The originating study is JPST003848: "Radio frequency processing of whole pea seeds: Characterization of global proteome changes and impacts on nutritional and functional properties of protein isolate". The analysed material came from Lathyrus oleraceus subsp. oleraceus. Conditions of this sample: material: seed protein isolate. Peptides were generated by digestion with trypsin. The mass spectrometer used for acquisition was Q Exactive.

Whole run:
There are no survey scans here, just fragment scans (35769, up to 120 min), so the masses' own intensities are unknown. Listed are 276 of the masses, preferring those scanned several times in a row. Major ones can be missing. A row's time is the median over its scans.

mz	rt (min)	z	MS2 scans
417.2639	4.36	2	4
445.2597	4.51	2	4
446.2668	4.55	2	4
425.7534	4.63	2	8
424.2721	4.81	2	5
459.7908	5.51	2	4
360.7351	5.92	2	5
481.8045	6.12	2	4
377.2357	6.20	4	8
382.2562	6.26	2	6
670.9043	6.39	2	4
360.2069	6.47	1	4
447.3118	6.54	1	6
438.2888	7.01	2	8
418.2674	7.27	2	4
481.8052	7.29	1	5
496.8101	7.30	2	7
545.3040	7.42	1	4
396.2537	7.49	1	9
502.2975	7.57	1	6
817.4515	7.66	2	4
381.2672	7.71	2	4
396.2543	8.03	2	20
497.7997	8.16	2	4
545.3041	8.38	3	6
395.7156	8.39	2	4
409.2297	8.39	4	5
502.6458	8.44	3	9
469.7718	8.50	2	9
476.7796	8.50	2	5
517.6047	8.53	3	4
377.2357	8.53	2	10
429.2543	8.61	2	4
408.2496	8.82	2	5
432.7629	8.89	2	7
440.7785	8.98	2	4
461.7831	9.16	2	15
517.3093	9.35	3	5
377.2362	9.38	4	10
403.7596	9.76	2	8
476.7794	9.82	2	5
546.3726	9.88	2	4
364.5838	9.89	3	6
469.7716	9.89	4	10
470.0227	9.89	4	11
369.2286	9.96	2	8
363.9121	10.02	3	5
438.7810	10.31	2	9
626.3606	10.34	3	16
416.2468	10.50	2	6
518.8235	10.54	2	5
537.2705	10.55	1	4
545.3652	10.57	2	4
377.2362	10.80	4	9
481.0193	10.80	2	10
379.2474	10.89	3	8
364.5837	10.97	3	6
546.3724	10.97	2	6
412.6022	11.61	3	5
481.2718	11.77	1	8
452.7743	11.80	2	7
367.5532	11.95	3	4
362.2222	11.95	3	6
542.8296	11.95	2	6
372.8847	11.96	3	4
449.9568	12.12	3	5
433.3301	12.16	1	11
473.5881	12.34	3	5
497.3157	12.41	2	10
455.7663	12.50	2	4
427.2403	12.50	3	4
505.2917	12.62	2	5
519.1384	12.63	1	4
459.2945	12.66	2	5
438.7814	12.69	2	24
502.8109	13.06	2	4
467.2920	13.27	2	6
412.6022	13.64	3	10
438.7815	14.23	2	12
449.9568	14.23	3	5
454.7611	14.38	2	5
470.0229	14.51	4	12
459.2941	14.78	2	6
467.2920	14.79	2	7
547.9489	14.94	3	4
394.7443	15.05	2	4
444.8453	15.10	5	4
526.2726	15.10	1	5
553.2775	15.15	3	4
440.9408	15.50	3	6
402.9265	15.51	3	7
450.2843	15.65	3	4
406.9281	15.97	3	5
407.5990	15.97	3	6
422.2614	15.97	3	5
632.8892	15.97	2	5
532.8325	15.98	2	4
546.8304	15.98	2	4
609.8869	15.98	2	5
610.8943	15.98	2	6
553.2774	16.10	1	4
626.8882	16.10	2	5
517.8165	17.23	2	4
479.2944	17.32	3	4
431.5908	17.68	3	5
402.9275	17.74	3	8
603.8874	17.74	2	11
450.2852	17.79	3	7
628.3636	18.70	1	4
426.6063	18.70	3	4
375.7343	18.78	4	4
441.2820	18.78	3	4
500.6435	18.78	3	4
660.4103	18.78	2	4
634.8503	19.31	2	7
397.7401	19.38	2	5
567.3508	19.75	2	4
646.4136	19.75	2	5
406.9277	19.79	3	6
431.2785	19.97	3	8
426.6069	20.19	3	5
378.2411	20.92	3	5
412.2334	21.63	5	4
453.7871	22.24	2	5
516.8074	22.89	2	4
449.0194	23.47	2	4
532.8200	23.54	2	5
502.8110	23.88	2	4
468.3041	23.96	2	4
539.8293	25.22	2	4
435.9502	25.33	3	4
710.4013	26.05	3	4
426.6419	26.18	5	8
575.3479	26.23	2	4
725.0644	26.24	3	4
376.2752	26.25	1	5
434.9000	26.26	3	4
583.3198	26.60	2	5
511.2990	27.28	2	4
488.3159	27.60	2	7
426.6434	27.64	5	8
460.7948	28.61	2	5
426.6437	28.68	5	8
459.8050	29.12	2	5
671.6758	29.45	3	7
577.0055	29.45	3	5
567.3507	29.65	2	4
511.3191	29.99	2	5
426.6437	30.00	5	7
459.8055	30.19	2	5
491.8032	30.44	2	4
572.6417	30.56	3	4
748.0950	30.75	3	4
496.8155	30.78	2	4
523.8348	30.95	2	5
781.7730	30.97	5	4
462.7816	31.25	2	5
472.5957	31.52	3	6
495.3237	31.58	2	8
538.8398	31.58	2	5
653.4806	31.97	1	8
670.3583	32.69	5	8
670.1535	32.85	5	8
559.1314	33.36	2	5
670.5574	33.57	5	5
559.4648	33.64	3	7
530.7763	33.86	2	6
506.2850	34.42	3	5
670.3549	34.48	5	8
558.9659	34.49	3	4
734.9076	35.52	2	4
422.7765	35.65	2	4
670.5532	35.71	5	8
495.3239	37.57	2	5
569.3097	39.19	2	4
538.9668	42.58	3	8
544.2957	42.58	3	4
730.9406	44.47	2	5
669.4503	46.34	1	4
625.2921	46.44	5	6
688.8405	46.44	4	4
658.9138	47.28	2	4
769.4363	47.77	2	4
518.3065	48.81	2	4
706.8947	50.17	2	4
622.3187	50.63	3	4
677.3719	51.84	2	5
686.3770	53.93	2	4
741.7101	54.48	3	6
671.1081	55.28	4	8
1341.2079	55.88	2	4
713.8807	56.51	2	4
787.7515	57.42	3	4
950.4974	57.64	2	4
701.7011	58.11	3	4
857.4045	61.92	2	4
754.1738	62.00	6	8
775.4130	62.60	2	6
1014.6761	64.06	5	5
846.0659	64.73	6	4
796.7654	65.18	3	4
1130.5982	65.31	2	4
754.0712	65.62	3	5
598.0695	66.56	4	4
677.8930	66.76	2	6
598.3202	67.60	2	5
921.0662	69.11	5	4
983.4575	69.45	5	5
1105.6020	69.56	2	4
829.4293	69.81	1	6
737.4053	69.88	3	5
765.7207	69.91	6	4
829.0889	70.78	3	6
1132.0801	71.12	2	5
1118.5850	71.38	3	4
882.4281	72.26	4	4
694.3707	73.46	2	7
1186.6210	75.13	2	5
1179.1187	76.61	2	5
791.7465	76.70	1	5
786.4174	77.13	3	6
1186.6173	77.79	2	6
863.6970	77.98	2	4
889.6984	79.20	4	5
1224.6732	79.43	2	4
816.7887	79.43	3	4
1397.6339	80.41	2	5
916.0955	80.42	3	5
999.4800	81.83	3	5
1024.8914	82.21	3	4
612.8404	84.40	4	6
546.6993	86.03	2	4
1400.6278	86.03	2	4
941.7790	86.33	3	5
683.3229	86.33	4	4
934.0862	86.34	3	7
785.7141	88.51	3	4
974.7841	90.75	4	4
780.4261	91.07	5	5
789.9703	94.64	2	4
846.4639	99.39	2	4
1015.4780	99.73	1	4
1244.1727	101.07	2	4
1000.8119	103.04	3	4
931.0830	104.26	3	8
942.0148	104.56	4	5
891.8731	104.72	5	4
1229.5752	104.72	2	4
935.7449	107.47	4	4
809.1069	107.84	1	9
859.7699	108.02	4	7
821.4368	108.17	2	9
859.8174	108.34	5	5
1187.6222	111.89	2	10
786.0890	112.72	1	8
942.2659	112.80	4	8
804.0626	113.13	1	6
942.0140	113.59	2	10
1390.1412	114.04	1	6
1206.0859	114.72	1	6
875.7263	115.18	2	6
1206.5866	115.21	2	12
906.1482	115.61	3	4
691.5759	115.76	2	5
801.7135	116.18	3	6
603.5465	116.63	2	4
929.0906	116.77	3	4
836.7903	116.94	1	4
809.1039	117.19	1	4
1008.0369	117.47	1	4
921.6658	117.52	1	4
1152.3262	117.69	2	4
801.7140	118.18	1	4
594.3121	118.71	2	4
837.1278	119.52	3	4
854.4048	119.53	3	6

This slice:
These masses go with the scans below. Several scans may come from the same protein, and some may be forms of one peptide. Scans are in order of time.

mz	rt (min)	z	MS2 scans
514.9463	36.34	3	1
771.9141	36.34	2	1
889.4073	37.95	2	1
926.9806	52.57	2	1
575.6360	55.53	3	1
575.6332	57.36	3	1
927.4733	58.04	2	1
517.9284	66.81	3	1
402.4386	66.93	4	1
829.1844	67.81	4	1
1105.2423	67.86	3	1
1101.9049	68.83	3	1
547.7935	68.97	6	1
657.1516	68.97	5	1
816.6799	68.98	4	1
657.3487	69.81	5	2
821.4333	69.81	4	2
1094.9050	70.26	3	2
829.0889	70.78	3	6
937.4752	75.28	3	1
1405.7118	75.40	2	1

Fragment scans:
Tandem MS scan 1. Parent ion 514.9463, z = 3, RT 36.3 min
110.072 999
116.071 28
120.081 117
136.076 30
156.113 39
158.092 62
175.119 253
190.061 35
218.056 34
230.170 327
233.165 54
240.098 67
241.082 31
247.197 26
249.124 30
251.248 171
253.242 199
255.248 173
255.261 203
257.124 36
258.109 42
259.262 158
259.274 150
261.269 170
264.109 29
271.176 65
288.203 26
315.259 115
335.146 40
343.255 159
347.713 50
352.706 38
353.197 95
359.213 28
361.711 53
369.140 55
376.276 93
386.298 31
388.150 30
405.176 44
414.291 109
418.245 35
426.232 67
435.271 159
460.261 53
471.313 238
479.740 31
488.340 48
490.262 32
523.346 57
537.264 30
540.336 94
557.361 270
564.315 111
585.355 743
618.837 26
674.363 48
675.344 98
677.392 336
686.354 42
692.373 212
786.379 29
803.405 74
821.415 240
Peptide: [TMT6plex]-LAGNHEQEFLR
P(correct): 99%
Other candidates: nothing close
Annotated peaks: {"110.072": "imm(H)", "120.081": "imm(F)", "158.092": "y1-NH3", "175.119": "y1", "230.170": "cleaved tag", "240.098": "int(EQ-H2O)", "258.109": "int(EQ)", "271.176": "y2-NH3", "288.203": "y2", "315.259": "a1", "343.255": "b1", "352.706": "b5-H2O²⁺", "353.197": "b5-NH3²⁺", "361.711": "b5²⁺", "386.298": "a2", "405.176": "int(QEF)", "414.291": "b2", "418.245": "y3-NH3", "426.232": "b6²⁺", "435.271": "y3", "471.313": "b3", "479.740": "y7²⁺", "490.262": "b7²⁺", "557.361": "a4", "564.315": "y4", "585.355": "b4", "674.363": "y5-H2O", "675.344": "y5-NH3", "692.373": "y5", "803.405": "y6-H2O", "821.415": "y6"}

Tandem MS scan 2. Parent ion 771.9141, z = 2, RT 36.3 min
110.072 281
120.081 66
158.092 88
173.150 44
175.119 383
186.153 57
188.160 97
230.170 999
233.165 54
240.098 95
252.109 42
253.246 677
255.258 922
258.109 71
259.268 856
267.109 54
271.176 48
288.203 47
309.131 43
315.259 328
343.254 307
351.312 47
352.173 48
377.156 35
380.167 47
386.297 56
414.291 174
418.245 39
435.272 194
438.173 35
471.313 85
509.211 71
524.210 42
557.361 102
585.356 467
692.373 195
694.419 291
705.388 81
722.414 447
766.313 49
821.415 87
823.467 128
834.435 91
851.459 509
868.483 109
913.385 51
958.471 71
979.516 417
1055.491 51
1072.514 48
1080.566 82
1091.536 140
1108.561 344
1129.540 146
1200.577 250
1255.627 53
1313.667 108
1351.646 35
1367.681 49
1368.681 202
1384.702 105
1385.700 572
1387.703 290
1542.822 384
The same neutral mass as scan 1, at another charge and at about the same time. The peaks in common include that scan's b2, b3, b4, y1, y2, y3, y5 and y6.
Peptide: [TMT6plex]-LAGNHEQEFLR
P(correct): 99%
Other candidates: nothing close
Annotated peaks: {"110.072": "imm(H)", "120.081": "imm(F)", "158.092": "y1-NH3", "175.119": "y1", "230.170": "cleaved tag", "240.098": "int(EQ-H2O)", "252.109": "int(NH)", "258.109": "int(EQ)", "267.109": "int(HE)", "271.176": "y2-NH3", "288.203": "y2", "309.131": "int(GNH)", "315.259": "a1", "343.254": "b1", "380.167": "int(AGNH)", "386.297": "a2", "414.291": "b2", "418.245": "y3-NH3", "435.272": "y3", "438.173": "int(GNHE)", "471.313": "b3", "509.211": "int(NHEQ)", "524.210": "int(HEQE)", "557.361": "a4", "585.356": "b4", "692.373": "y5", "694.419": "a5", "705.388": "b5-NH3", "722.414": "b5", "821.415": "y6", "823.467": "a6", "834.435": "b6-NH3", "851.459": "b6", "958.471": "y7", "979.516": "b7", "1055.491": "y8-NH3", "1072.514": "y8", "1080.566": "a8", "1091.536": "b8-NH3", "1108.561": "b8", "1129.540": "y9", "1200.577": "y10", "1255.627": "b9", "1542.822": "precursor"}

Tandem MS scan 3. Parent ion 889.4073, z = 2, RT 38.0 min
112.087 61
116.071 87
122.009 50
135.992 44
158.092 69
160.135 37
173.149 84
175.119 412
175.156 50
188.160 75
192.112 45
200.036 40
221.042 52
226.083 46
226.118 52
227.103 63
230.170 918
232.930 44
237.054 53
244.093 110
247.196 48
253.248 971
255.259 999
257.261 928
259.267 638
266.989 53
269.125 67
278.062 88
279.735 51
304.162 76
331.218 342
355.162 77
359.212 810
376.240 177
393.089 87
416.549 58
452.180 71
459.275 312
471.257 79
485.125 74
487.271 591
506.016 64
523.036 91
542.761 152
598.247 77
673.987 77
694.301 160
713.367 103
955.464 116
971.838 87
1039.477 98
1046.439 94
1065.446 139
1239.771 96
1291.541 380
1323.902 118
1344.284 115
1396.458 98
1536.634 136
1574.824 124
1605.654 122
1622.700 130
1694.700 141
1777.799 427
Peptide: [+229.1629]-EQPEQNEC[+45.9877]QLER
P(correct): 90%
Other candidates: nothing close
Annotated peaks: {"112.087": "imm(R-NH3)", "158.092": "y1-NH3", "175.119": "y1", "230.170": "cleaved tag", "304.162": "y2", "331.218": "a1", "355.162": "int(QPE)", "359.212": "b1", "393.089": "int(NEC[+45.9877])", "459.275": "a2", "487.271": "b2", "598.247": "int(PEQNE)", "694.301": "y5", "713.367": "b4", "955.464": "b6", "1065.446": "y8", "1291.541": "y10", "1777.799": "precursor"}

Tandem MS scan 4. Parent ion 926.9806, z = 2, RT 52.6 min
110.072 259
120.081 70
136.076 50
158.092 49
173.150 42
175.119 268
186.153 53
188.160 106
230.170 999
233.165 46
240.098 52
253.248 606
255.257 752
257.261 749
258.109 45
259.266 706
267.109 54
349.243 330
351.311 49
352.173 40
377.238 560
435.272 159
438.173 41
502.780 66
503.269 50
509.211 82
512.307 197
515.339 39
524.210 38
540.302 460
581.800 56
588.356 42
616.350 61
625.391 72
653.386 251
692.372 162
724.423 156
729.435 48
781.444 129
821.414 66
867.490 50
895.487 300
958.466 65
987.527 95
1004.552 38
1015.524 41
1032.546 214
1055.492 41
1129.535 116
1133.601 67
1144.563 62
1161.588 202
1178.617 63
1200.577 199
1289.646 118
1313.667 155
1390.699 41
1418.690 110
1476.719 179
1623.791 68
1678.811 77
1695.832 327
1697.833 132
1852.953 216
Relative to scan 1, this peptide measures about 310.13 Da heavier. Recurring here: scan 1's y1, y3, y5 and y6. Shifted by that mass: that scan's b1 to 653.386 (b3 here), b2 to 724.423 (b4 here), b3 to 781.444 (b5 here), b4 to 895.487 (b6 here).
Peptide: [TMT6plex]-FYLAGNHEQEFLR
P(correct): 99%
Other candidates: nothing close
Annotated peaks: {"110.072": "imm(H)", "120.081": "imm(F)", "136.076": "imm(Y)", "158.092": "y1-NH3", "175.119": "y1", "230.170": "cleaved tag", "240.098": "int(EQ-H2O)", "258.109": "int(EQ)", "267.109": "int(HE)", "349.243": "a1", "377.238": "b1", "435.272": "y3", "438.173": "int(GNHE)", "509.211": "int(NHEQ)", "512.307": "a2", "524.210": "int(HEQE)", "540.302": "b2", "625.391": "a3", "653.386": "b3", "692.372": "y5", "724.423": "b4", "781.444": "b5", "821.414": "y6", "867.490": "a6", "895.487": "b6", "958.466": "y7", "1004.552": "a7", "1015.524": "b7-NH3", "1032.546": "b7", "1055.492": "y8-NH3", "1129.535": "y9", "1133.601": "a8", "1144.563": "b8-NH3", "1161.588": "b8", "1200.577": "y10", "1289.646": "b9", "1313.667": "y11", "1390.699": "a10", "1418.690": "b10", "1476.719": "y12", "1852.953": "precursor"}

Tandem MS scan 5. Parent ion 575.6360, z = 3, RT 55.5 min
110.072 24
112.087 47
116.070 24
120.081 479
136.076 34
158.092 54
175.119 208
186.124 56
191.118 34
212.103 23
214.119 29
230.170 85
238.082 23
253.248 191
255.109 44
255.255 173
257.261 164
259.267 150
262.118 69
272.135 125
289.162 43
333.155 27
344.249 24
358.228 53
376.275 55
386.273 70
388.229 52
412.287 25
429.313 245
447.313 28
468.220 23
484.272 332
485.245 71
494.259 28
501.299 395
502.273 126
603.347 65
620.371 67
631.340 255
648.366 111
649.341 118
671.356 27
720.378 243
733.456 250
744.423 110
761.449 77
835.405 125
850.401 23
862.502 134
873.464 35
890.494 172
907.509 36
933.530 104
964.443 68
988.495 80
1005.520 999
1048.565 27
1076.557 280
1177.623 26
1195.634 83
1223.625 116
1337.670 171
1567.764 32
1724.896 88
Peptide: [TMT6plex]-RDFLEDAFNVNR
P(correct): 99%
Other candidates: nothing close
Annotated peaks: {"112.087": "imm(R-NH3)", "120.081": "imm(F)", "158.092": "y1-NH3", "175.119": "y1", "186.124": "int(NV-CO)", "214.119": "int(NV)", "230.170": "cleaved tag", "262.118": "int(FN)", "272.135": "y2-NH3", "289.162": "y2", "333.155": "int(AFN)", "386.273": "b1", "388.229": "y3", "484.272": "b2-NH3", "485.245": "y4-NH3", "494.259": "b6-H2O²⁺", "501.299": "b2", "502.273": "y4", "620.371": "a3", "631.340": "b3-NH3", "648.366": "b3", "649.341": "y5", "720.378": "y6", "733.456": "a4", "744.423": "b4-NH3", "761.449": "b4", "835.405": "y7", "862.502": "a5", "873.464": "b5-NH3", "890.494": "b5", "964.443": "y8", "988.495": "b6-NH3", "1005.520": "b6", "1048.565": "a7", "1076.557": "b7", "1195.634": "a8", "1223.625": "b8", "1337.670": "b9", "1724.896": "precursor"}

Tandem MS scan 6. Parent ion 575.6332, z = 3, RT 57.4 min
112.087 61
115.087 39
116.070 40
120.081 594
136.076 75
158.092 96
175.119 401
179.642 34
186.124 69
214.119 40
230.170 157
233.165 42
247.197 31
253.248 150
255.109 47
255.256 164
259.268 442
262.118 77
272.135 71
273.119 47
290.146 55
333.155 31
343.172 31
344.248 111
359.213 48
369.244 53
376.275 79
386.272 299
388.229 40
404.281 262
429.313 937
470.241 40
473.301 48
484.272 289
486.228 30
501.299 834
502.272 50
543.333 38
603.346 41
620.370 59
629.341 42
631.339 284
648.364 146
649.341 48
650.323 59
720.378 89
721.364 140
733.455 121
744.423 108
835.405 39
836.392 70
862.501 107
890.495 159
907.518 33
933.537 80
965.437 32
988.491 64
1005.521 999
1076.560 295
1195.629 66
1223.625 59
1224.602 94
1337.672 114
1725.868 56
Same precursor as scan 5, but 2 min later. Recurring here: that scan's b8, b9, y1, y3, y4, y5, y6 and y7.
Peptide: [TMT6plex]-RDFLEDAFNVNR
P(correct): 90%
Other candidates: nothing close
Annotated peaks: {"112.087": "imm(R-NH3)", "120.081": "imm(F)", "158.092": "y1-NH3", "175.119": "y1", "186.124": "int(NV-CO)", "214.119": "int(NV)", "230.170": "cleaved tag", "262.118": "int(FN)", "272.135": "y2-NH3", "333.155": "int(AFN)", "386.272": "b1", "388.229": "y3", "473.301": "a2", "484.272": "b2-NH3", "501.299": "b2", "502.272": "y4", "620.370": "a3", "631.339": "b3-NH3", "648.364": "b3", "649.341": "y5", "720.378": "y6", "744.423": "b4-NH3", "835.405": "y7", "862.501": "a5", "890.495": "b5", "988.491": "b6-NH3", "1005.521": "b6", "1076.560": "b7", "1195.629": "a8", "1223.625": "b8", "1224.602": "y10", "1337.672": "b9"}

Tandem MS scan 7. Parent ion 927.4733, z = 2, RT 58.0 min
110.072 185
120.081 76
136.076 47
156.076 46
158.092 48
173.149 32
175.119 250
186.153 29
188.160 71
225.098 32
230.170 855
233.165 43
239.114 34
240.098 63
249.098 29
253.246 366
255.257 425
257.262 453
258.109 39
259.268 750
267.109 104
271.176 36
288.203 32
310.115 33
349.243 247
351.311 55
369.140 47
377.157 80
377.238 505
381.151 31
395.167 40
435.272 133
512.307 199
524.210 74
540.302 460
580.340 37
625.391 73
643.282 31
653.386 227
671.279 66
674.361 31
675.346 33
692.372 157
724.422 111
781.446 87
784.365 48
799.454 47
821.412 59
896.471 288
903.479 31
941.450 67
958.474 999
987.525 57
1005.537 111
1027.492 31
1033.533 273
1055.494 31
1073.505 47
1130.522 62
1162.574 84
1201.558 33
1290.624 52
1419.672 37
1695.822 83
Relative to scan 4, the neutral mass is about 0.99 Da heavier. Recurring here: scan 4's b3, b4, b5, y1, y3, y5, y6 and y7. Shifted by that mass: that scan's b6 to 896.471, b7 to 1033.533, b8 to 1162.574, b9 to 1290.624, b10 to 1419.672.
Peptide: [TMT6plex]-FYLAGN[Deamidated]HEQEFLR
P(correct): 99%
Other candidates: nothing close
Annotated peaks: {"110.072": "imm(H)", "120.081": "imm(F)", "136.076": "imm(Y)", "158.092": "y1-NH3", "175.119": "y1", "230.170": "cleaved tag", "239.114": "int(HE-CO)", "240.098": "int(EQ-H2O)", "249.098": "int(HE-H2O)", "258.109": "int(EQ)", "267.109": "int(HE)", "271.176": "y2-NH3", "288.203": "y2", "310.115": "int(GN[Deamidated]H)", "349.243": "a1", "377.157": "int(HEQ-H2O)", "377.238": "b1", "381.151": "int(AGN[Deamidated]H)", "395.167": "int(HEQ)", "435.272": "y3", "512.307": "a2", "524.210": "int(HEQE)", "540.302": "b2", "625.391": "a3", "653.386": "b3", "674.361": "y5-H2O", "675.346": "y5-NH3", "692.372": "y5", "724.422": "b4", "781.446": "b5", "821.412": "y6", "896.471": "b6", "941.450": "y7-NH3", "958.474": "y7", "1005.537": "a7", "1033.533": "b7", "1055.494": "y8-H2O", "1073.505": "y8", "1130.522": "y9", "1162.574": "b8", "1201.558": "y10", "1290.624": "b9", "1419.672": "b10"}

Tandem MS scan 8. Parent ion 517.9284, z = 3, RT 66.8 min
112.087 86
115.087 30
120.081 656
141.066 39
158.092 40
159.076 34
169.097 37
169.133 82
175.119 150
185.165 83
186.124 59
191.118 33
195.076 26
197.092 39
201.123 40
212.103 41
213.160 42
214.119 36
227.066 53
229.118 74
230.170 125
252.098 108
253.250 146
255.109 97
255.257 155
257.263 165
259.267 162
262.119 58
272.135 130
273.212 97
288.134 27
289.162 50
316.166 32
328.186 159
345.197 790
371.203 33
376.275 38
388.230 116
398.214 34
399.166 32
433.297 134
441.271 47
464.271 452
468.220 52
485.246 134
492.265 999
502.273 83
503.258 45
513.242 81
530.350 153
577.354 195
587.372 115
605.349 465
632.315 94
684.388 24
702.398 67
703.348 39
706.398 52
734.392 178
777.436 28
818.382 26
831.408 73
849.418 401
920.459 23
Against scan 5, the neutral mass is about 173.12 Da lighter. Shared peaks include scan 5's y1, y2 and y3.
Peptide: [TMT6plex]-DFLEDAFN[Ammonia-loss]VNR
P(correct): 70%
Other candidates: [TMT6plex]-DFLEDAFNVN[Ammonia-loss]R - 5%
Localization is not certain.
Annotated peaks (top candidate): {"112.087": "imm(R-NH3)", "120.081": "imm(F)", "158.092": "y1-NH3", "169.097": "int(N[Ammonia-loss]V-CO)", "175.119": "y1", "186.124": "int(VN-CO)", "197.092": "int(N[Ammonia-loss]V)", "214.119": "int(VN)", "230.170": "cleaved tag", "272.135": "y2-NH3", "289.162": "y2", "345.197": "b1", "371.203": "y3-NH3", "388.230": "y3", "464.271": "a2", "468.220": "y4-NH3", "485.246": "y4", "492.265": "b2", "577.354": "a3", "605.349": "b3", "632.315": "y5", "703.348": "y6", "706.398": "a4", "734.392": "b4", "818.382": "y7", "831.408": "b5-H2O", "849.418": "b5", "920.459": "b6"}

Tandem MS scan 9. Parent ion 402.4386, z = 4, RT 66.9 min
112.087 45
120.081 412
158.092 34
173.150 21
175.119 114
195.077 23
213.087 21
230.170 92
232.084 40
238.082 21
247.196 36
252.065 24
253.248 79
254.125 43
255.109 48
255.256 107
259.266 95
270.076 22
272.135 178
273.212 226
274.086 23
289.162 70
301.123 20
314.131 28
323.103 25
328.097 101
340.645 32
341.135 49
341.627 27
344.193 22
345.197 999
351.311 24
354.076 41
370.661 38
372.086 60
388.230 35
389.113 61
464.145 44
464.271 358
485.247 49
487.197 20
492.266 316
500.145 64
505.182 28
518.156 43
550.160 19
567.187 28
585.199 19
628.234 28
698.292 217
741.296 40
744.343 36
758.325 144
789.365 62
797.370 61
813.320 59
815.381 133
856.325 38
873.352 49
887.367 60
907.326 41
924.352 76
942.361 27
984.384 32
Compared with scan 6, the neutral mass is about 118.15 Da lighter. Recurring here: scan 6's y1 and y3. Moved by the same mass: that scan's b6 to 887.367 (b5 here).
Peptide: [TMT6plex]-DFLEDAFNVNR + a calcium ion in place of two protons (+37.947 Da) (site open)
P(correct): 90%
Other candidates: nothing close
Annotated peaks: {"112.087": "imm(R-NH3)", "120.081": "imm(F)", "158.092": "y1-NH3", "175.119": "y1", "230.170": "cleaved tag", "272.135": "y2-NH3", "289.162": "y2", "345.197": "b1", "372.086": "int(D[Cation:Ca]AF)", "388.230": "y3", "464.271": "a2", "485.247": "y4-NH3", "492.266": "b2", "856.325": "y7-NH3", "873.352": "y7", "887.367": "b5", "984.384": "y8-H2O"}

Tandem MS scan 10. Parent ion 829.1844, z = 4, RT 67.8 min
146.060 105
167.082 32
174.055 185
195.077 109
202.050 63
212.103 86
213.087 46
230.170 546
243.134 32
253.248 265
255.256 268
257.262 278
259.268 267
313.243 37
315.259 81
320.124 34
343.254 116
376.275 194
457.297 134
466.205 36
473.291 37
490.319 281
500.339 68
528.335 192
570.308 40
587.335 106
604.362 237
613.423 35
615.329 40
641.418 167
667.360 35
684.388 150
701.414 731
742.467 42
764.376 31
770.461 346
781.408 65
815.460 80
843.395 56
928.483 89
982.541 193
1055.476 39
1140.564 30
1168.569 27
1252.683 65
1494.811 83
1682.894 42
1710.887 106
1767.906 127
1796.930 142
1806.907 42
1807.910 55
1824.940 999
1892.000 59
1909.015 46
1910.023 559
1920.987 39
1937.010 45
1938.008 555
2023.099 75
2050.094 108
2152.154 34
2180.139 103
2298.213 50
Peptide: [TMT6plex]-LNALEPDNRIESEGGLIETW[Dioxidation]NPNNK[TMT6plex]
P(correct): 85%
Other candidates: nothing close
Annotated peaks: {"212.103": "int(NP)", "213.087": "int(PD)", "230.170": "cleaved tag", "243.134": "int(LE)", "315.259": "a1", "320.124": "int(TW[Dioxidation])", "343.254": "b1", "376.275": "y1", "457.297": "b2", "473.291": "y2-NH3", "490.319": "y2", "500.339": "a3", "528.335": "b3", "587.335": "y3-NH3", "604.362": "y3", "613.423": "a4", "641.418": "b4", "684.388": "y4-NH3", "701.414": "y4", "742.467": "a5", "770.461": "b5", "815.460": "y5", "982.541": "b7", "1252.683": "b9", "1494.811": "b11", "1682.894": "a13", "1710.887": "b13", "1767.906": "b14", "1796.930": "a15", "1806.907": "b15-H2O", "1807.910": "b15-NH3", "1824.940": "b15", "1910.023": "a16", "1920.987": "b16-NH3", "1938.008": "b16", "2152.154": "a18", "2180.139": "b18"}

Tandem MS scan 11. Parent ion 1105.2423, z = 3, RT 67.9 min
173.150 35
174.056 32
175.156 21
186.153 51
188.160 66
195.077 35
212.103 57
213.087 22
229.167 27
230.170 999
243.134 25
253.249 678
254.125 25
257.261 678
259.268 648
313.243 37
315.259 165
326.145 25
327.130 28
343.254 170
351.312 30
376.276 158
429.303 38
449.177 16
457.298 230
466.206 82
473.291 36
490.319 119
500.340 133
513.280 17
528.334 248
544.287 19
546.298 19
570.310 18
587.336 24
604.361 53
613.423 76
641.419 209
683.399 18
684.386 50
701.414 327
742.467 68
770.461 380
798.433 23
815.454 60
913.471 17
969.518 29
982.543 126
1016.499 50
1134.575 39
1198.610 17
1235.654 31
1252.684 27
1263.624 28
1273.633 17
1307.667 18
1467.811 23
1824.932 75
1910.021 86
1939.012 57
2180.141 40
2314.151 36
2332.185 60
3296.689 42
The same neutral mass as scan 10, at another charge and at about the same time. Shared peaks include that scan's b9, b15, b18, y1, y2, y3, y4 and y5.
Peptide: [TMT6plex]-LNALEPDNRIESEGGLIETW[Dioxidation]NPNNK[TMT6plex]
P(correct): 90%
Other candidates: nothing close
Annotated peaks: {"212.103": "int(NP)", "213.087": "int(PD)", "230.170": "cleaved tag", "243.134": "int(LE)", "315.259": "a1", "326.145": "int(NPN)", "327.130": "int(PDN)", "343.254": "b1", "376.276": "y1", "429.303": "a2", "457.298": "b2", "473.291": "y2-NH3", "490.319": "y2", "500.340": "a3", "513.280": "int(NRIE)", "528.334": "b3", "587.336": "y3-NH3", "604.361": "y3", "613.423": "a4", "641.419": "b4", "684.386": "y4-NH3", "701.414": "y4", "742.467": "a5", "770.461": "b5", "798.433": "y5-NH3", "815.454": "y5", "969.518": "b16²⁺", "982.543": "b7", "1016.499": "y6-NH3", "1134.575": "y7", "1235.654": "b9-NH3", "1252.684": "b9", "1263.624": "y8", "1824.932": "b15", "2180.141": "b18", "2314.151": "y18-H2O", "2332.185": "y18"}

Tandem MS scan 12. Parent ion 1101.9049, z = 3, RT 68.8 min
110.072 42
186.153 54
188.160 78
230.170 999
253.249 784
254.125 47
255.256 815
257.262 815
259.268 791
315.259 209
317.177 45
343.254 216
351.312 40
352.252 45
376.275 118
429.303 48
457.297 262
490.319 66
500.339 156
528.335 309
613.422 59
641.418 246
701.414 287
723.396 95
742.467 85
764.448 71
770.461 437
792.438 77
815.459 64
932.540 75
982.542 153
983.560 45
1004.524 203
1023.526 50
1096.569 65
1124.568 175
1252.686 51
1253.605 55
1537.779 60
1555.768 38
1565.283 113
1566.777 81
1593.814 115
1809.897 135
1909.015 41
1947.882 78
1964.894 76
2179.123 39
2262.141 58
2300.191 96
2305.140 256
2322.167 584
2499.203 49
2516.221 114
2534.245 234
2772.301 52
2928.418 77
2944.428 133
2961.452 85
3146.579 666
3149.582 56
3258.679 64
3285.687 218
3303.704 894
Peptide: unknown

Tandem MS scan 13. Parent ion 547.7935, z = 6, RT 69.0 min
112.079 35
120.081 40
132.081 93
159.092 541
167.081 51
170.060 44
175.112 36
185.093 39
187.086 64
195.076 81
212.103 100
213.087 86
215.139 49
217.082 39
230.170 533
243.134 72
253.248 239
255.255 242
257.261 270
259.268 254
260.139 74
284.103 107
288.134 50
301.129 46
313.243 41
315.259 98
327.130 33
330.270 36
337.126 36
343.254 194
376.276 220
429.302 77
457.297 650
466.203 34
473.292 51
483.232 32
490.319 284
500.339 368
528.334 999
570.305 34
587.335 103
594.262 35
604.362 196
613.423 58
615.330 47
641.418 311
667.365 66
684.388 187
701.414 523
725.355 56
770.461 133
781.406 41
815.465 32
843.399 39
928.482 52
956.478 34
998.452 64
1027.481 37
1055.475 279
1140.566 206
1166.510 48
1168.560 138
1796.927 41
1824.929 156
Compared with scan 11, the neutral mass is about 31.99 Da lighter. Recurring here: scan 11's b4, b5, b15, y1, y2, y3, y4 and y5.
Peptide: [TMT6plex]-LNALEPDNRIESEGGLIETWNPNNK[TMT6plex]
P(correct): 90%
Other candidates: nothing close
Annotated peaks: {"159.092": "imm(W)", "185.093": "int(PD-CO)", "212.103": "int(NP)", "213.087": "int(PD)", "215.139": "int(LE-CO)", "217.082": "int(ES)", "230.170": "cleaved tag", "243.134": "int(LE)", "260.139": "int(TW-CO)", "288.134": "int(TW)", "301.129": "int(WN)", "315.259": "a1", "327.130": "int(PDN)", "343.254": "b1", "376.276": "y1", "429.302": "a2", "457.297": "b2", "473.292": "y2-NH3", "483.232": "int(PDNR)", "490.319": "y2", "500.339": "a3", "528.334": "b3", "587.335": "y3-NH3", "604.362": "y3", "613.423": "a4", "641.418": "b4", "684.388": "y4-NH3", "701.414": "y4", "725.355": "int(PDNRIE)", "770.461": "b5", "815.465": "y5", "1796.927": "a15", "1824.929": "b15"}

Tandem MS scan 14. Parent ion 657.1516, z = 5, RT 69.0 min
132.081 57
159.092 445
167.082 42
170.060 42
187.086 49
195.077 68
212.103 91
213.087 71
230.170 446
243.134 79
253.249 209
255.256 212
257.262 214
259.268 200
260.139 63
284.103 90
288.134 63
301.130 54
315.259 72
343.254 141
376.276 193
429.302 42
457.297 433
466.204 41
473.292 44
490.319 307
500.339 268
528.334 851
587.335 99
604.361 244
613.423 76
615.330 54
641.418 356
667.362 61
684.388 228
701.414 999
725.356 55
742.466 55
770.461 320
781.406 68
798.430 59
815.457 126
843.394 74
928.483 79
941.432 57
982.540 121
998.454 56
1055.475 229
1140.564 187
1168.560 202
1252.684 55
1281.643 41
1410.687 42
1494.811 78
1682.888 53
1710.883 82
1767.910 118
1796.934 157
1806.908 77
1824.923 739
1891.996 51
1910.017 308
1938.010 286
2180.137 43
Same neutral mass as scan 13, in a different charge state and at about the same time. Shared peaks include that scan's b4, b5, b15, y1, y2, y3, y4 and y5.
Peptide: [TMT6plex]-LNALEPDNRIESEGGLIETWNPNNK[TMT6plex]
P(correct): 99%
Other candidates: nothing close
Annotated peaks: {"159.092": "imm(W)", "212.103": "int(NP)", "213.087": "int(PD)", "230.170": "cleaved tag", "243.134": "int(LE)", "260.139": "int(TW-CO)", "288.134": "int(TW)", "301.130": "int(WN)", "315.259": "a1", "343.254": "b1", "376.276": "y1", "429.302": "a2", "457.297": "b2", "473.292": "y2-NH3", "490.319": "y2", "500.339": "a3", "528.334": "b3", "587.335": "y3-NH3", "604.361": "y3", "613.423": "a4", "641.418": "b4", "684.388": "y4-NH3", "701.414": "y4", "725.356": "int(PDNRIE)", "742.466": "a5", "770.461": "b5", "798.430": "y5-NH3", "815.457": "y5", "982.540": "b7", "1252.684": "b9", "1494.811": "b11", "1682.888": "a13", "1710.883": "b13", "1767.910": "b14", "1796.934": "a15", "1806.908": "b15-H2O", "1824.923": "b15", "1910.017": "a16", "1938.010": "b16", "2180.137": "b18"}

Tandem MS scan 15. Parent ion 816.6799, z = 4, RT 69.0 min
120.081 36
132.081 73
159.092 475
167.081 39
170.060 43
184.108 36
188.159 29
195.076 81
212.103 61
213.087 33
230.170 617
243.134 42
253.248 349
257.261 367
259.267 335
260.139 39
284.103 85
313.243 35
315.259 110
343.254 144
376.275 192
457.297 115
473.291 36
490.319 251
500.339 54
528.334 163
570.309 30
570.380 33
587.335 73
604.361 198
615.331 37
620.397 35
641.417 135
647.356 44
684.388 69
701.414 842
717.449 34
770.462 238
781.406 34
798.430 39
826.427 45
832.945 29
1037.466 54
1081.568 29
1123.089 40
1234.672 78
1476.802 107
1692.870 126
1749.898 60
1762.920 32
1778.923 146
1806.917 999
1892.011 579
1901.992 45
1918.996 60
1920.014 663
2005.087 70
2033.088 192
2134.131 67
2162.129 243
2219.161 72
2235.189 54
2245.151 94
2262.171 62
Against scan 13, the neutral mass is about 18.03 Da lighter. The peaks in common include scan 13's b2, b3, b4, b5, y1, y2, y3 and y4. Shifted by that mass: scan 13's b15 to 1806.917.
Peptide: [TMT6plex]-LNALEPD[Dehydrated]NRIESEGGLIETWNPNNK[TMT6plex]
P(correct): 80%
Other candidates: nothing close
Annotated peaks: {"159.092": "imm(W)", "167.081": "int(PD[Dehydrated]-CO)", "184.108": "int(NP-CO)", "195.076": "int(PD[Dehydrated])", "212.103": "int(NP)", "230.170": "cleaved tag", "243.134": "int(LE)", "315.259": "a1", "343.254": "b1", "376.275": "y1", "457.297": "b2", "473.291": "y2-NH3", "490.319": "y2", "500.339": "a3", "528.334": "b3", "587.335": "y3-NH3", "604.361": "y3", "641.417": "b4", "684.388": "y4-NH3", "701.414": "y4", "770.462": "b5", "798.430": "y5-NH3", "1081.568": "b18²⁺", "1123.089": "b19-H2O²⁺", "1234.672": "b9", "1476.802": "b11", "1692.870": "b13", "1749.898": "b14", "1778.923": "a15", "1806.917": "b15", "1892.011": "a16", "1901.992": "b16-H2O", "1920.014": "b16", "2005.087": "a17", "2033.088": "b17", "2134.131": "a18", "2162.129": "b18", "2245.151": "b19-H2O"}

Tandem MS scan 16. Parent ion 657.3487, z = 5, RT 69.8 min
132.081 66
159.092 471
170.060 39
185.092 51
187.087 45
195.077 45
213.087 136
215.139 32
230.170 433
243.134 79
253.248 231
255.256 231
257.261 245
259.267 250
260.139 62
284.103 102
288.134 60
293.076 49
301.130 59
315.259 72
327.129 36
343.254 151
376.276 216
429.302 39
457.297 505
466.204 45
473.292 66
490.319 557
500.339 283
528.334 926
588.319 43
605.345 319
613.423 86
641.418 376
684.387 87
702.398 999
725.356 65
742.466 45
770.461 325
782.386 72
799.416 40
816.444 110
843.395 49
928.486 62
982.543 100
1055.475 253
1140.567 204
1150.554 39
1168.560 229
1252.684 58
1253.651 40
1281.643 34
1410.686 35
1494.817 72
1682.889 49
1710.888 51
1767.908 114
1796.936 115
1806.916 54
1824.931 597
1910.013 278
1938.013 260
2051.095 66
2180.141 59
Against scan 14, this peptide measures about 0.99 Da heavier. The peaks in common include scan 14's b11, b13, b14, b15, b16, b18, y1 and y2. Shifted by that mass: scan 14's y3 to 605.345, y4 to 702.398, y5 to 816.444.
Peptide: [TMT6plex]-LNALEPDNRIESEGGLIETWNPN[Deamidated]NK[TMT6plex]
P(correct): 99%
Other candidates: nothing close
Annotated peaks: {"159.092": "imm(W)", "185.092": "int(PD-CO)", "213.087": "int(PD)", "215.139": "int(LE-CO)", "230.170": "cleaved tag", "243.134": "int(LE)", "260.139": "int(TW-CO)", "288.134": "int(TW)", "301.130": "int(WN)", "315.259": "a1", "327.129": "int(PDN)", "343.254": "b1", "376.276": "y1", "429.302": "a2", "457.297": "b2", "473.292": "y2-NH3", "490.319": "y2", "500.339": "a3", "528.334": "b3", "588.319": "y3-NH3", "605.345": "y3", "613.423": "a4", "641.418": "b4", "684.387": "y4-H2O", "702.398": "y4", "725.356": "int(PDNRIE)", "742.466": "a5", "770.461": "b5", "799.416": "y5-NH3", "816.444": "y5", "982.543": "b7", "1252.684": "b9", "1494.817": "b11", "1682.889": "a13", "1710.888": "b13", "1767.908": "b14", "1796.936": "a15", "1806.916": "b15-H2O", "1824.931": "b15", "1910.013": "a16", "1938.013": "b16", "2051.095": "b17", "2180.141": "b18"}

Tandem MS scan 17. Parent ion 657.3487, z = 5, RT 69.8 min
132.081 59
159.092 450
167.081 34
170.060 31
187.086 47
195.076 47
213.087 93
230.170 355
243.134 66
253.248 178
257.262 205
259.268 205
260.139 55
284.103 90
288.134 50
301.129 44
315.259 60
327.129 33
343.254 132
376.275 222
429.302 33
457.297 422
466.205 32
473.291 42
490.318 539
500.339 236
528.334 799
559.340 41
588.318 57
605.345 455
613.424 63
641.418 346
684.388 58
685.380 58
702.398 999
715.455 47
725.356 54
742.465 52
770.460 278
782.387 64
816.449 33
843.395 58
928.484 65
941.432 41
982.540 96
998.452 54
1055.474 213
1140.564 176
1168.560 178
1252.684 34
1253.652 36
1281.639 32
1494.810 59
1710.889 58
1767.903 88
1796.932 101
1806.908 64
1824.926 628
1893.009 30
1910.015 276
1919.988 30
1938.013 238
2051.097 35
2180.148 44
Same precursor as scan 16 and at about the same time. The peaks in common include that scan's b15, b16, b17, b18, y1, y2, y3 and y4.
Peptide: [TMT6plex]-LNALEPDNRIESEGGLIETWNPN[Deamidated]NK[TMT6plex]
P(correct): 99%
Other candidates: nothing close
Annotated peaks: {"159.092": "imm(W)", "213.087": "int(PD)", "230.170": "cleaved tag", "243.134": "int(LE)", "260.139": "int(TW-CO)", "288.134": "int(TW)", "301.129": "int(WN)", "315.259": "a1", "327.129": "int(PDN)", "343.254": "b1", "376.275": "y1", "429.302": "a2", "457.297": "b2", "473.291": "y2-NH3", "490.318": "y2", "500.339": "a3", "528.334": "b3", "588.318": "y3-NH3", "605.345": "y3", "613.424": "a4", "641.418": "b4", "684.388": "y4-H2O", "702.398": "y4", "725.356": "int(PDNRIE)", "742.465": "a5", "770.460": "b5", "982.540": "b7", "1252.684": "b9", "1494.810": "b11", "1710.889": "b13", "1767.903": "b14", "1796.932": "a15", "1806.908": "b15-H2O", "1824.926": "b15", "1910.015": "a16", "1919.988": "b16-H2O", "1938.013": "b16", "2051.097": "b17", "2180.148": "b18"}

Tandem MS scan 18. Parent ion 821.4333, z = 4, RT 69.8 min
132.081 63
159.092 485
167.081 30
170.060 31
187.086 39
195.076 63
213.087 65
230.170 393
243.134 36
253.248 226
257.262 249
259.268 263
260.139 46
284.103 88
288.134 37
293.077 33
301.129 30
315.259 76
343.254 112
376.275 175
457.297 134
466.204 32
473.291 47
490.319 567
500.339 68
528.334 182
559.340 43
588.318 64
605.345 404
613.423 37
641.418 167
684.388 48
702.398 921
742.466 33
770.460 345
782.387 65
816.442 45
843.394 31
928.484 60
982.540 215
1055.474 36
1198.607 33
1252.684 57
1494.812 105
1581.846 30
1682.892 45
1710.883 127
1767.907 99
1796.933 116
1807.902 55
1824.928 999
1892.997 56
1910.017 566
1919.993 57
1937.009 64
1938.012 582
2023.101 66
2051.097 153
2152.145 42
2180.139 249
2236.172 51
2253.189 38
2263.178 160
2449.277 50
Same neutral mass as scan 16, at another charge and at about the same time. Recurring here: scan 16's b16, b17, b18, y1, y2, y3, y4 and y5.
Peptide: [TMT6plex]-LNALEPDNRIESEGGLIETWNPN[Deamidated]NK[TMT6plex]
P(correct): 99%
Other candidates: nothing close
Annotated peaks: {"159.092": "imm(W)", "213.087": "int(PD)", "230.170": "cleaved tag", "243.134": "int(LE)", "260.139": "int(TW-CO)", "288.134": "int(TW)", "301.129": "int(WN)", "315.259": "a1", "343.254": "b1", "376.275": "y1", "457.297": "b2", "473.291": "y2-NH3", "490.319": "y2", "500.339": "a3", "528.334": "b3", "588.318": "y3-NH3", "605.345": "y3", "613.423": "a4", "641.418": "b4", "684.388": "y4-H2O", "702.398": "y4", "742.466": "a5", "770.460": "b5", "816.442": "y5", "982.540": "b7", "1252.684": "b9", "1494.812": "b11", "1581.846": "b12", "1682.892": "a13", "1710.883": "b13", "1767.907": "b14", "1796.933": "a15", "1807.902": "b15-NH3", "1824.928": "b15", "1910.017": "a16", "1919.993": "b16-H2O", "1938.012": "b16", "2023.101": "a17", "2051.097": "b17", "2152.145": "a18", "2180.139": "b18", "2263.178": "b19-H2O"}

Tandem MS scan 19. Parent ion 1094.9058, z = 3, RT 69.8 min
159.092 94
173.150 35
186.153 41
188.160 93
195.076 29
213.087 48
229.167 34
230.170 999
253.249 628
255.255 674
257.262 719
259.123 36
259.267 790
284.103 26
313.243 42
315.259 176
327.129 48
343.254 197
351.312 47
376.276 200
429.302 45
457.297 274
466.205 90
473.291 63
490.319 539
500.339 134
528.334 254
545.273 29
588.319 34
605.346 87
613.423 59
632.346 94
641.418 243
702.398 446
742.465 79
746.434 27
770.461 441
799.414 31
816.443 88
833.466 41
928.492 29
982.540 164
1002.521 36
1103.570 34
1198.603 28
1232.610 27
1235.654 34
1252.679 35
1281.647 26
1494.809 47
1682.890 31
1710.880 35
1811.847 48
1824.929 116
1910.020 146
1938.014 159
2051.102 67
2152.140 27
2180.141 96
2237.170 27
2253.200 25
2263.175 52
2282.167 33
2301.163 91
Same neutral mass as scan 18, at another charge and at about the same time. The peaks in common include scan 18's b16, b17, b18, y1, y2, y3, y4 and y5.
Peptide: [TMT6plex]-LNALEPDNRIESEGGLIETWNPN[Deamidated]NK[TMT6plex]
P(correct): 99%
Other candidates: nothing close
Annotated peaks: {"159.092": "imm(W)", "213.087": "int(PD)", "230.170": "cleaved tag", "315.259": "a1", "327.129": "int(PDN)", "343.254": "b1", "376.276": "y1", "429.302": "a2", "457.297": "b2", "473.291": "y2-NH3", "490.319": "y2", "500.339": "a3", "528.334": "b3", "588.319": "y3-NH3", "605.346": "y3", "613.423": "a4", "641.418": "b4", "702.398": "y4", "742.465": "a5", "770.461": "b5", "799.414": "y5-NH3", "816.443": "y5", "982.540": "b7", "1002.521": "y6", "1103.570": "y7", "1232.610": "y8", "1235.654": "b9-NH3", "1252.679": "b9", "1494.809": "b11", "1682.890": "a13", "1710.880": "b13", "1824.929": "b15", "1910.020": "a16", "1938.014": "b16", "2051.102": "b17", "2152.140": "a18", "2180.141": "b18", "2263.175": "b19-H2O", "2301.163": "y18"}

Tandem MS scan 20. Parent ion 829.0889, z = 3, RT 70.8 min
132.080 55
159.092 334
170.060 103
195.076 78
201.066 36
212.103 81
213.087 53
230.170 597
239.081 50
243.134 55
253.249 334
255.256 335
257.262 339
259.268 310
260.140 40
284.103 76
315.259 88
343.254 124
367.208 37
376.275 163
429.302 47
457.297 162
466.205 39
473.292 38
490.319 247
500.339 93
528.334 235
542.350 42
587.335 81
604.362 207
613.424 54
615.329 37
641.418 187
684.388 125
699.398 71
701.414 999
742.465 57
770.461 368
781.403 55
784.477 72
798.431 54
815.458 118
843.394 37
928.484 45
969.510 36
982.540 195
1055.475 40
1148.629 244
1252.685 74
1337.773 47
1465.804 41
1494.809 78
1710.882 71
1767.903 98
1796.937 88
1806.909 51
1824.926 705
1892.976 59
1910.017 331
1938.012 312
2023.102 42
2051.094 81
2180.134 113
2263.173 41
Compared with scan 13, this peptide measures about 796.47 Da lighter. Shared peaks include scan 13's b1, b2, b3, b4, b5 and b15.
Peptide: [TMT6plex]-LNALEPDNRIESEGGLIETW
P(correct): 90%
Other candidates: nothing close
Annotated peaks: {"159.092": "imm(W)", "230.170": "cleaved tag", "315.259": "a1", "343.254": "b1", "429.302": "a2", "457.297": "b2", "500.339": "a3", "528.334": "b3", "613.424": "a4", "641.418": "b4", "742.465": "a5", "770.461": "b5", "969.510": "b16²⁺", "982.540": "b7", "1252.685": "b9", "1494.809": "b11", "1710.882": "b13", "1767.903": "b14", "1796.937": "a15", "1806.909": "b15-H2O", "1824.926": "b15", "1910.017": "a16", "1938.012": "b16", "2023.102": "a17", "2051.094": "b17", "2180.134": "b18", "2263.173": "b19-H2O"}

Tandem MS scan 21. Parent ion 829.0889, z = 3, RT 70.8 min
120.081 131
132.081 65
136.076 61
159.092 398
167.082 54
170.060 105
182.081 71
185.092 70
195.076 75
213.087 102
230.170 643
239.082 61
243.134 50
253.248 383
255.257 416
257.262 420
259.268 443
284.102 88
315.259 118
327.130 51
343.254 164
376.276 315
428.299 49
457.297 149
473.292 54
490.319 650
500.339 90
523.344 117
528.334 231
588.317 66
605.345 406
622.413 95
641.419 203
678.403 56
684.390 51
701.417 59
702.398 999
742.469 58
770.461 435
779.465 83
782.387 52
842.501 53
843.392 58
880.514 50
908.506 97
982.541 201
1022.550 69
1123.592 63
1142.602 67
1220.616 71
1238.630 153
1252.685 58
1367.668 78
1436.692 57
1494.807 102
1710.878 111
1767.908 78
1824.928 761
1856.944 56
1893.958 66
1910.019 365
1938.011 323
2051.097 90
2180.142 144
Same precursor as scan 20 and at about the same time. The peaks in common include scan 20's b9, b11, b13, b14, b15, b16, b17 and b18.
Peptide: [TMT6plex]-LNALEPDNRIESEGGLIETW
P(correct): 90%
Other candidates: nothing close
Annotated peaks: {"159.092": "imm(W)", "230.170": "cleaved tag", "315.259": "a1", "327.130": "int(PDN)", "343.254": "b1", "457.297": "b2", "500.339": "a3", "528.334": "b3", "641.419": "b4", "742.469": "a5", "770.461": "b5", "982.541": "b7", "1252.685": "b9", "1494.807": "b11", "1710.878": "b13", "1767.908": "b14", "1824.928": "b15", "1910.019": "a16", "1938.011": "b16", "2051.097": "b17", "2180.142": "b18"}

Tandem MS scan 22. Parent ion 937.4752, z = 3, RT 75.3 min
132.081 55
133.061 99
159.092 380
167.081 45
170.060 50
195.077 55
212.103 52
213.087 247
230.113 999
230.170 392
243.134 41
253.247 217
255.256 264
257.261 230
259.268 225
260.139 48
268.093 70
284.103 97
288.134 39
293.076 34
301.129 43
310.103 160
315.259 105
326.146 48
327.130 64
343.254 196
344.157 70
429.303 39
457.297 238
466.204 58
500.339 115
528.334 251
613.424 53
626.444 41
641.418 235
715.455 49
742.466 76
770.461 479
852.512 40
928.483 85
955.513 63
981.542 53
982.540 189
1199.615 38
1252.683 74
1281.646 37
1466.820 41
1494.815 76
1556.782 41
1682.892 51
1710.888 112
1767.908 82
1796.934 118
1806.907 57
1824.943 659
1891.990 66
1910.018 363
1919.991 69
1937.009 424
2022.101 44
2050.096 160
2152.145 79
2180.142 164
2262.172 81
Against scan 20, this peptide measures about 325.16 Da heavier. Recurring here: that scan's b5, b7, b9, b11, b13, b14, b15 and b18.
Peptide: [TMT6plex]-LNALEPDNRIESEGGLIETWNPN
P(correct): 99%
Other candidates: nothing close
Annotated peaks: {"133.061": "y1", "159.092": "imm(W)", "212.103": "y2-H2O", "213.087": "y2-NH3", "230.113": "y2", "230.170": "cleaved tag", "243.134": "int(LE)", "260.139": "int(TW-CO)", "288.134": "int(TW)", "301.129": "int(WN)", "315.259": "a1", "326.146": "y3-H2O", "327.130": "y3-NH3", "343.254": "b1", "344.157": "y3", "429.303": "a2", "457.297": "b2", "500.339": "a3", "528.334": "b3", "613.424": "a4", "641.418": "b4", "742.466": "a5", "770.461": "b5", "982.540": "b7", "1252.683": "b9", "1466.820": "a11", "1494.815": "b11", "1682.892": "a13", "1710.888": "b13", "1767.908": "b14", "1796.934": "a15", "1806.907": "b15-H2O", "1824.943": "b15", "1919.991": "b16-H2O", "2152.145": "a18", "2180.142": "b18"}

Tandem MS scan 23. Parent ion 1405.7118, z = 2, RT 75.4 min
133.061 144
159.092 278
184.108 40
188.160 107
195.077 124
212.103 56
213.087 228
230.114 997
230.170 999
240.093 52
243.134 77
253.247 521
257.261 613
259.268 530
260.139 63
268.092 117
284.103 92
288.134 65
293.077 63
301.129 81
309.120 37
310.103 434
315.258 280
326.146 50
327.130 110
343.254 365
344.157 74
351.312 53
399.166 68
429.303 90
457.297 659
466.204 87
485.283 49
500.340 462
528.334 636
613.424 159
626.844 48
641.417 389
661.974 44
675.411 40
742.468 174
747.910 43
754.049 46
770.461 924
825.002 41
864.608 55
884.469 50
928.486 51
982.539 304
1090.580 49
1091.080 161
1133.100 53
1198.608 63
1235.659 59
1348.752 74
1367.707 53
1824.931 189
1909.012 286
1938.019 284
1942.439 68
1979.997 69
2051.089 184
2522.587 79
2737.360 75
The same neutral mass as scan 22, in a different charge state and at about the same time. Shared peaks include scan 22's b3, b4, b5, b7, b15, y1, y2 and y3.
Peptide: [TMT6plex]-LNALEPDNRIESEGGLIETWNPN
P(correct): 99%
Other candidates: nothing close
Annotated peaks: {"133.061": "y1", "159.092": "imm(W)", "212.103": "y2-H2O", "213.087": "y2-NH3", "230.114": "y2", "230.170": "cleaved tag", "243.134": "int(LE)", "260.139": "int(TW-CO)", "288.134": "int(TW)", "301.129": "int(WN)", "315.258": "a1", "326.146": "y3-H2O", "327.130": "y3-NH3", "343.254": "b1", "344.157": "y3", "429.303": "a2", "457.297": "b2", "500.340": "a3", "528.334": "b3", "613.424": "a4", "641.417": "b4", "742.468": "a5", "747.910": "b11²⁺", "770.461": "b5", "982.539": "b7", "1090.580": "b18²⁺", "1235.659": "b9-NH3", "1348.752": "b10-NH3", "1824.931": "b15", "1938.019": "b16", "2051.089": "b17"}

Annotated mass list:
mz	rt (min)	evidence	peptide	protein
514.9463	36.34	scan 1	[TMT6plex]-LAGNHEQEFLR	LEGA2
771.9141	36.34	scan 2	[TMT6plex]-LAGNHEQEFLR	LEGA2
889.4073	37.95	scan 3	[+229.1629]-EQPEQNEC[+45.9877]QLER	LEGA2
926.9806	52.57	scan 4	[TMT6plex]-FYLAGNHEQEFLR	LEGA2
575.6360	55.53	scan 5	[TMT6plex]-RDFLEDAFNVNR	LEGA2
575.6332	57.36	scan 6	[TMT6plex]-RDFLEDAFNVNR	LEGA2
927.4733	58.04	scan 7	[TMT6plex]-FYLAGN[Deamidated]HEQEFLR	LEGA2
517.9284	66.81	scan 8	[TMT6plex]-DFLEDAFN[Ammonia-loss]VNR (uncertain)	LEGA2, if the peptide is right
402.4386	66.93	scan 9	[TMT6plex]-DFLEDAFNVNR with a calcium ion in place of two protons (+37.947 Da) (unlocalised)	LEGA2
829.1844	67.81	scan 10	[TMT6plex]-LNALEPDNRIESEGGLIETW[Dioxidation]NPNNK[TMT6plex]	LEGA2
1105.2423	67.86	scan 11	[TMT6plex]-LNALEPDNRIESEGGLIETW[Dioxidation]NPNNK[TMT6plex]	LEGA2
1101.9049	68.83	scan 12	no label	-
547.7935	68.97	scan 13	[TMT6plex]-LNALEPDNRIESEGGLIETWNPNNK[TMT6plex]	LEGA2
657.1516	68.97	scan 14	[TMT6plex]-LNALEPDNRIESEGGLIETWNPNNK[TMT6plex]	LEGA2
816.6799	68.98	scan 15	[TMT6plex]-LNALEPD[Dehydrated]NRIESEGGLIETWNPNNK[TMT6plex] (uncertain)	LEGA2, if the peptide is right
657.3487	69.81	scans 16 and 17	[TMT6plex]-LNALEPDNRIESEGGLIETWNPN[Deamidated]NK[TMT6plex]	LEGA2
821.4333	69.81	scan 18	[TMT6plex]-LNALEPDNRIESEGGLIETWNPN[Deamidated]NK[TMT6plex]	LEGA2
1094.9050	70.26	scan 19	[TMT6plex]-LNALEPDNRIESEGGLIETWNPN[Deamidated]NK[TMT6plex]	LEGA2
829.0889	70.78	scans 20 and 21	[TMT6plex]-LNALEPDNRIESEGGLIETW	LEGA2
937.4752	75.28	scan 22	[TMT6plex]-LNALEPDNRIESEGGLIETWNPN	LEGA2
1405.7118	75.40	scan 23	[TMT6plex]-LNALEPDNRIESEGGLIETWNPN	LEGA2

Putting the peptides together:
- Scans 1, 2, 3, 4, 5, 6, 7, 9, 10, 11, 13, 14, 16, 17, 18, 19, 20, 21, 22 and 23: 8 peptides of Legumin A2 (LEGA2, P15838). These scans cover residues 25-61, 182-194 and 218-229 of its 520 residues. Scans 8 and 15 may belong here too.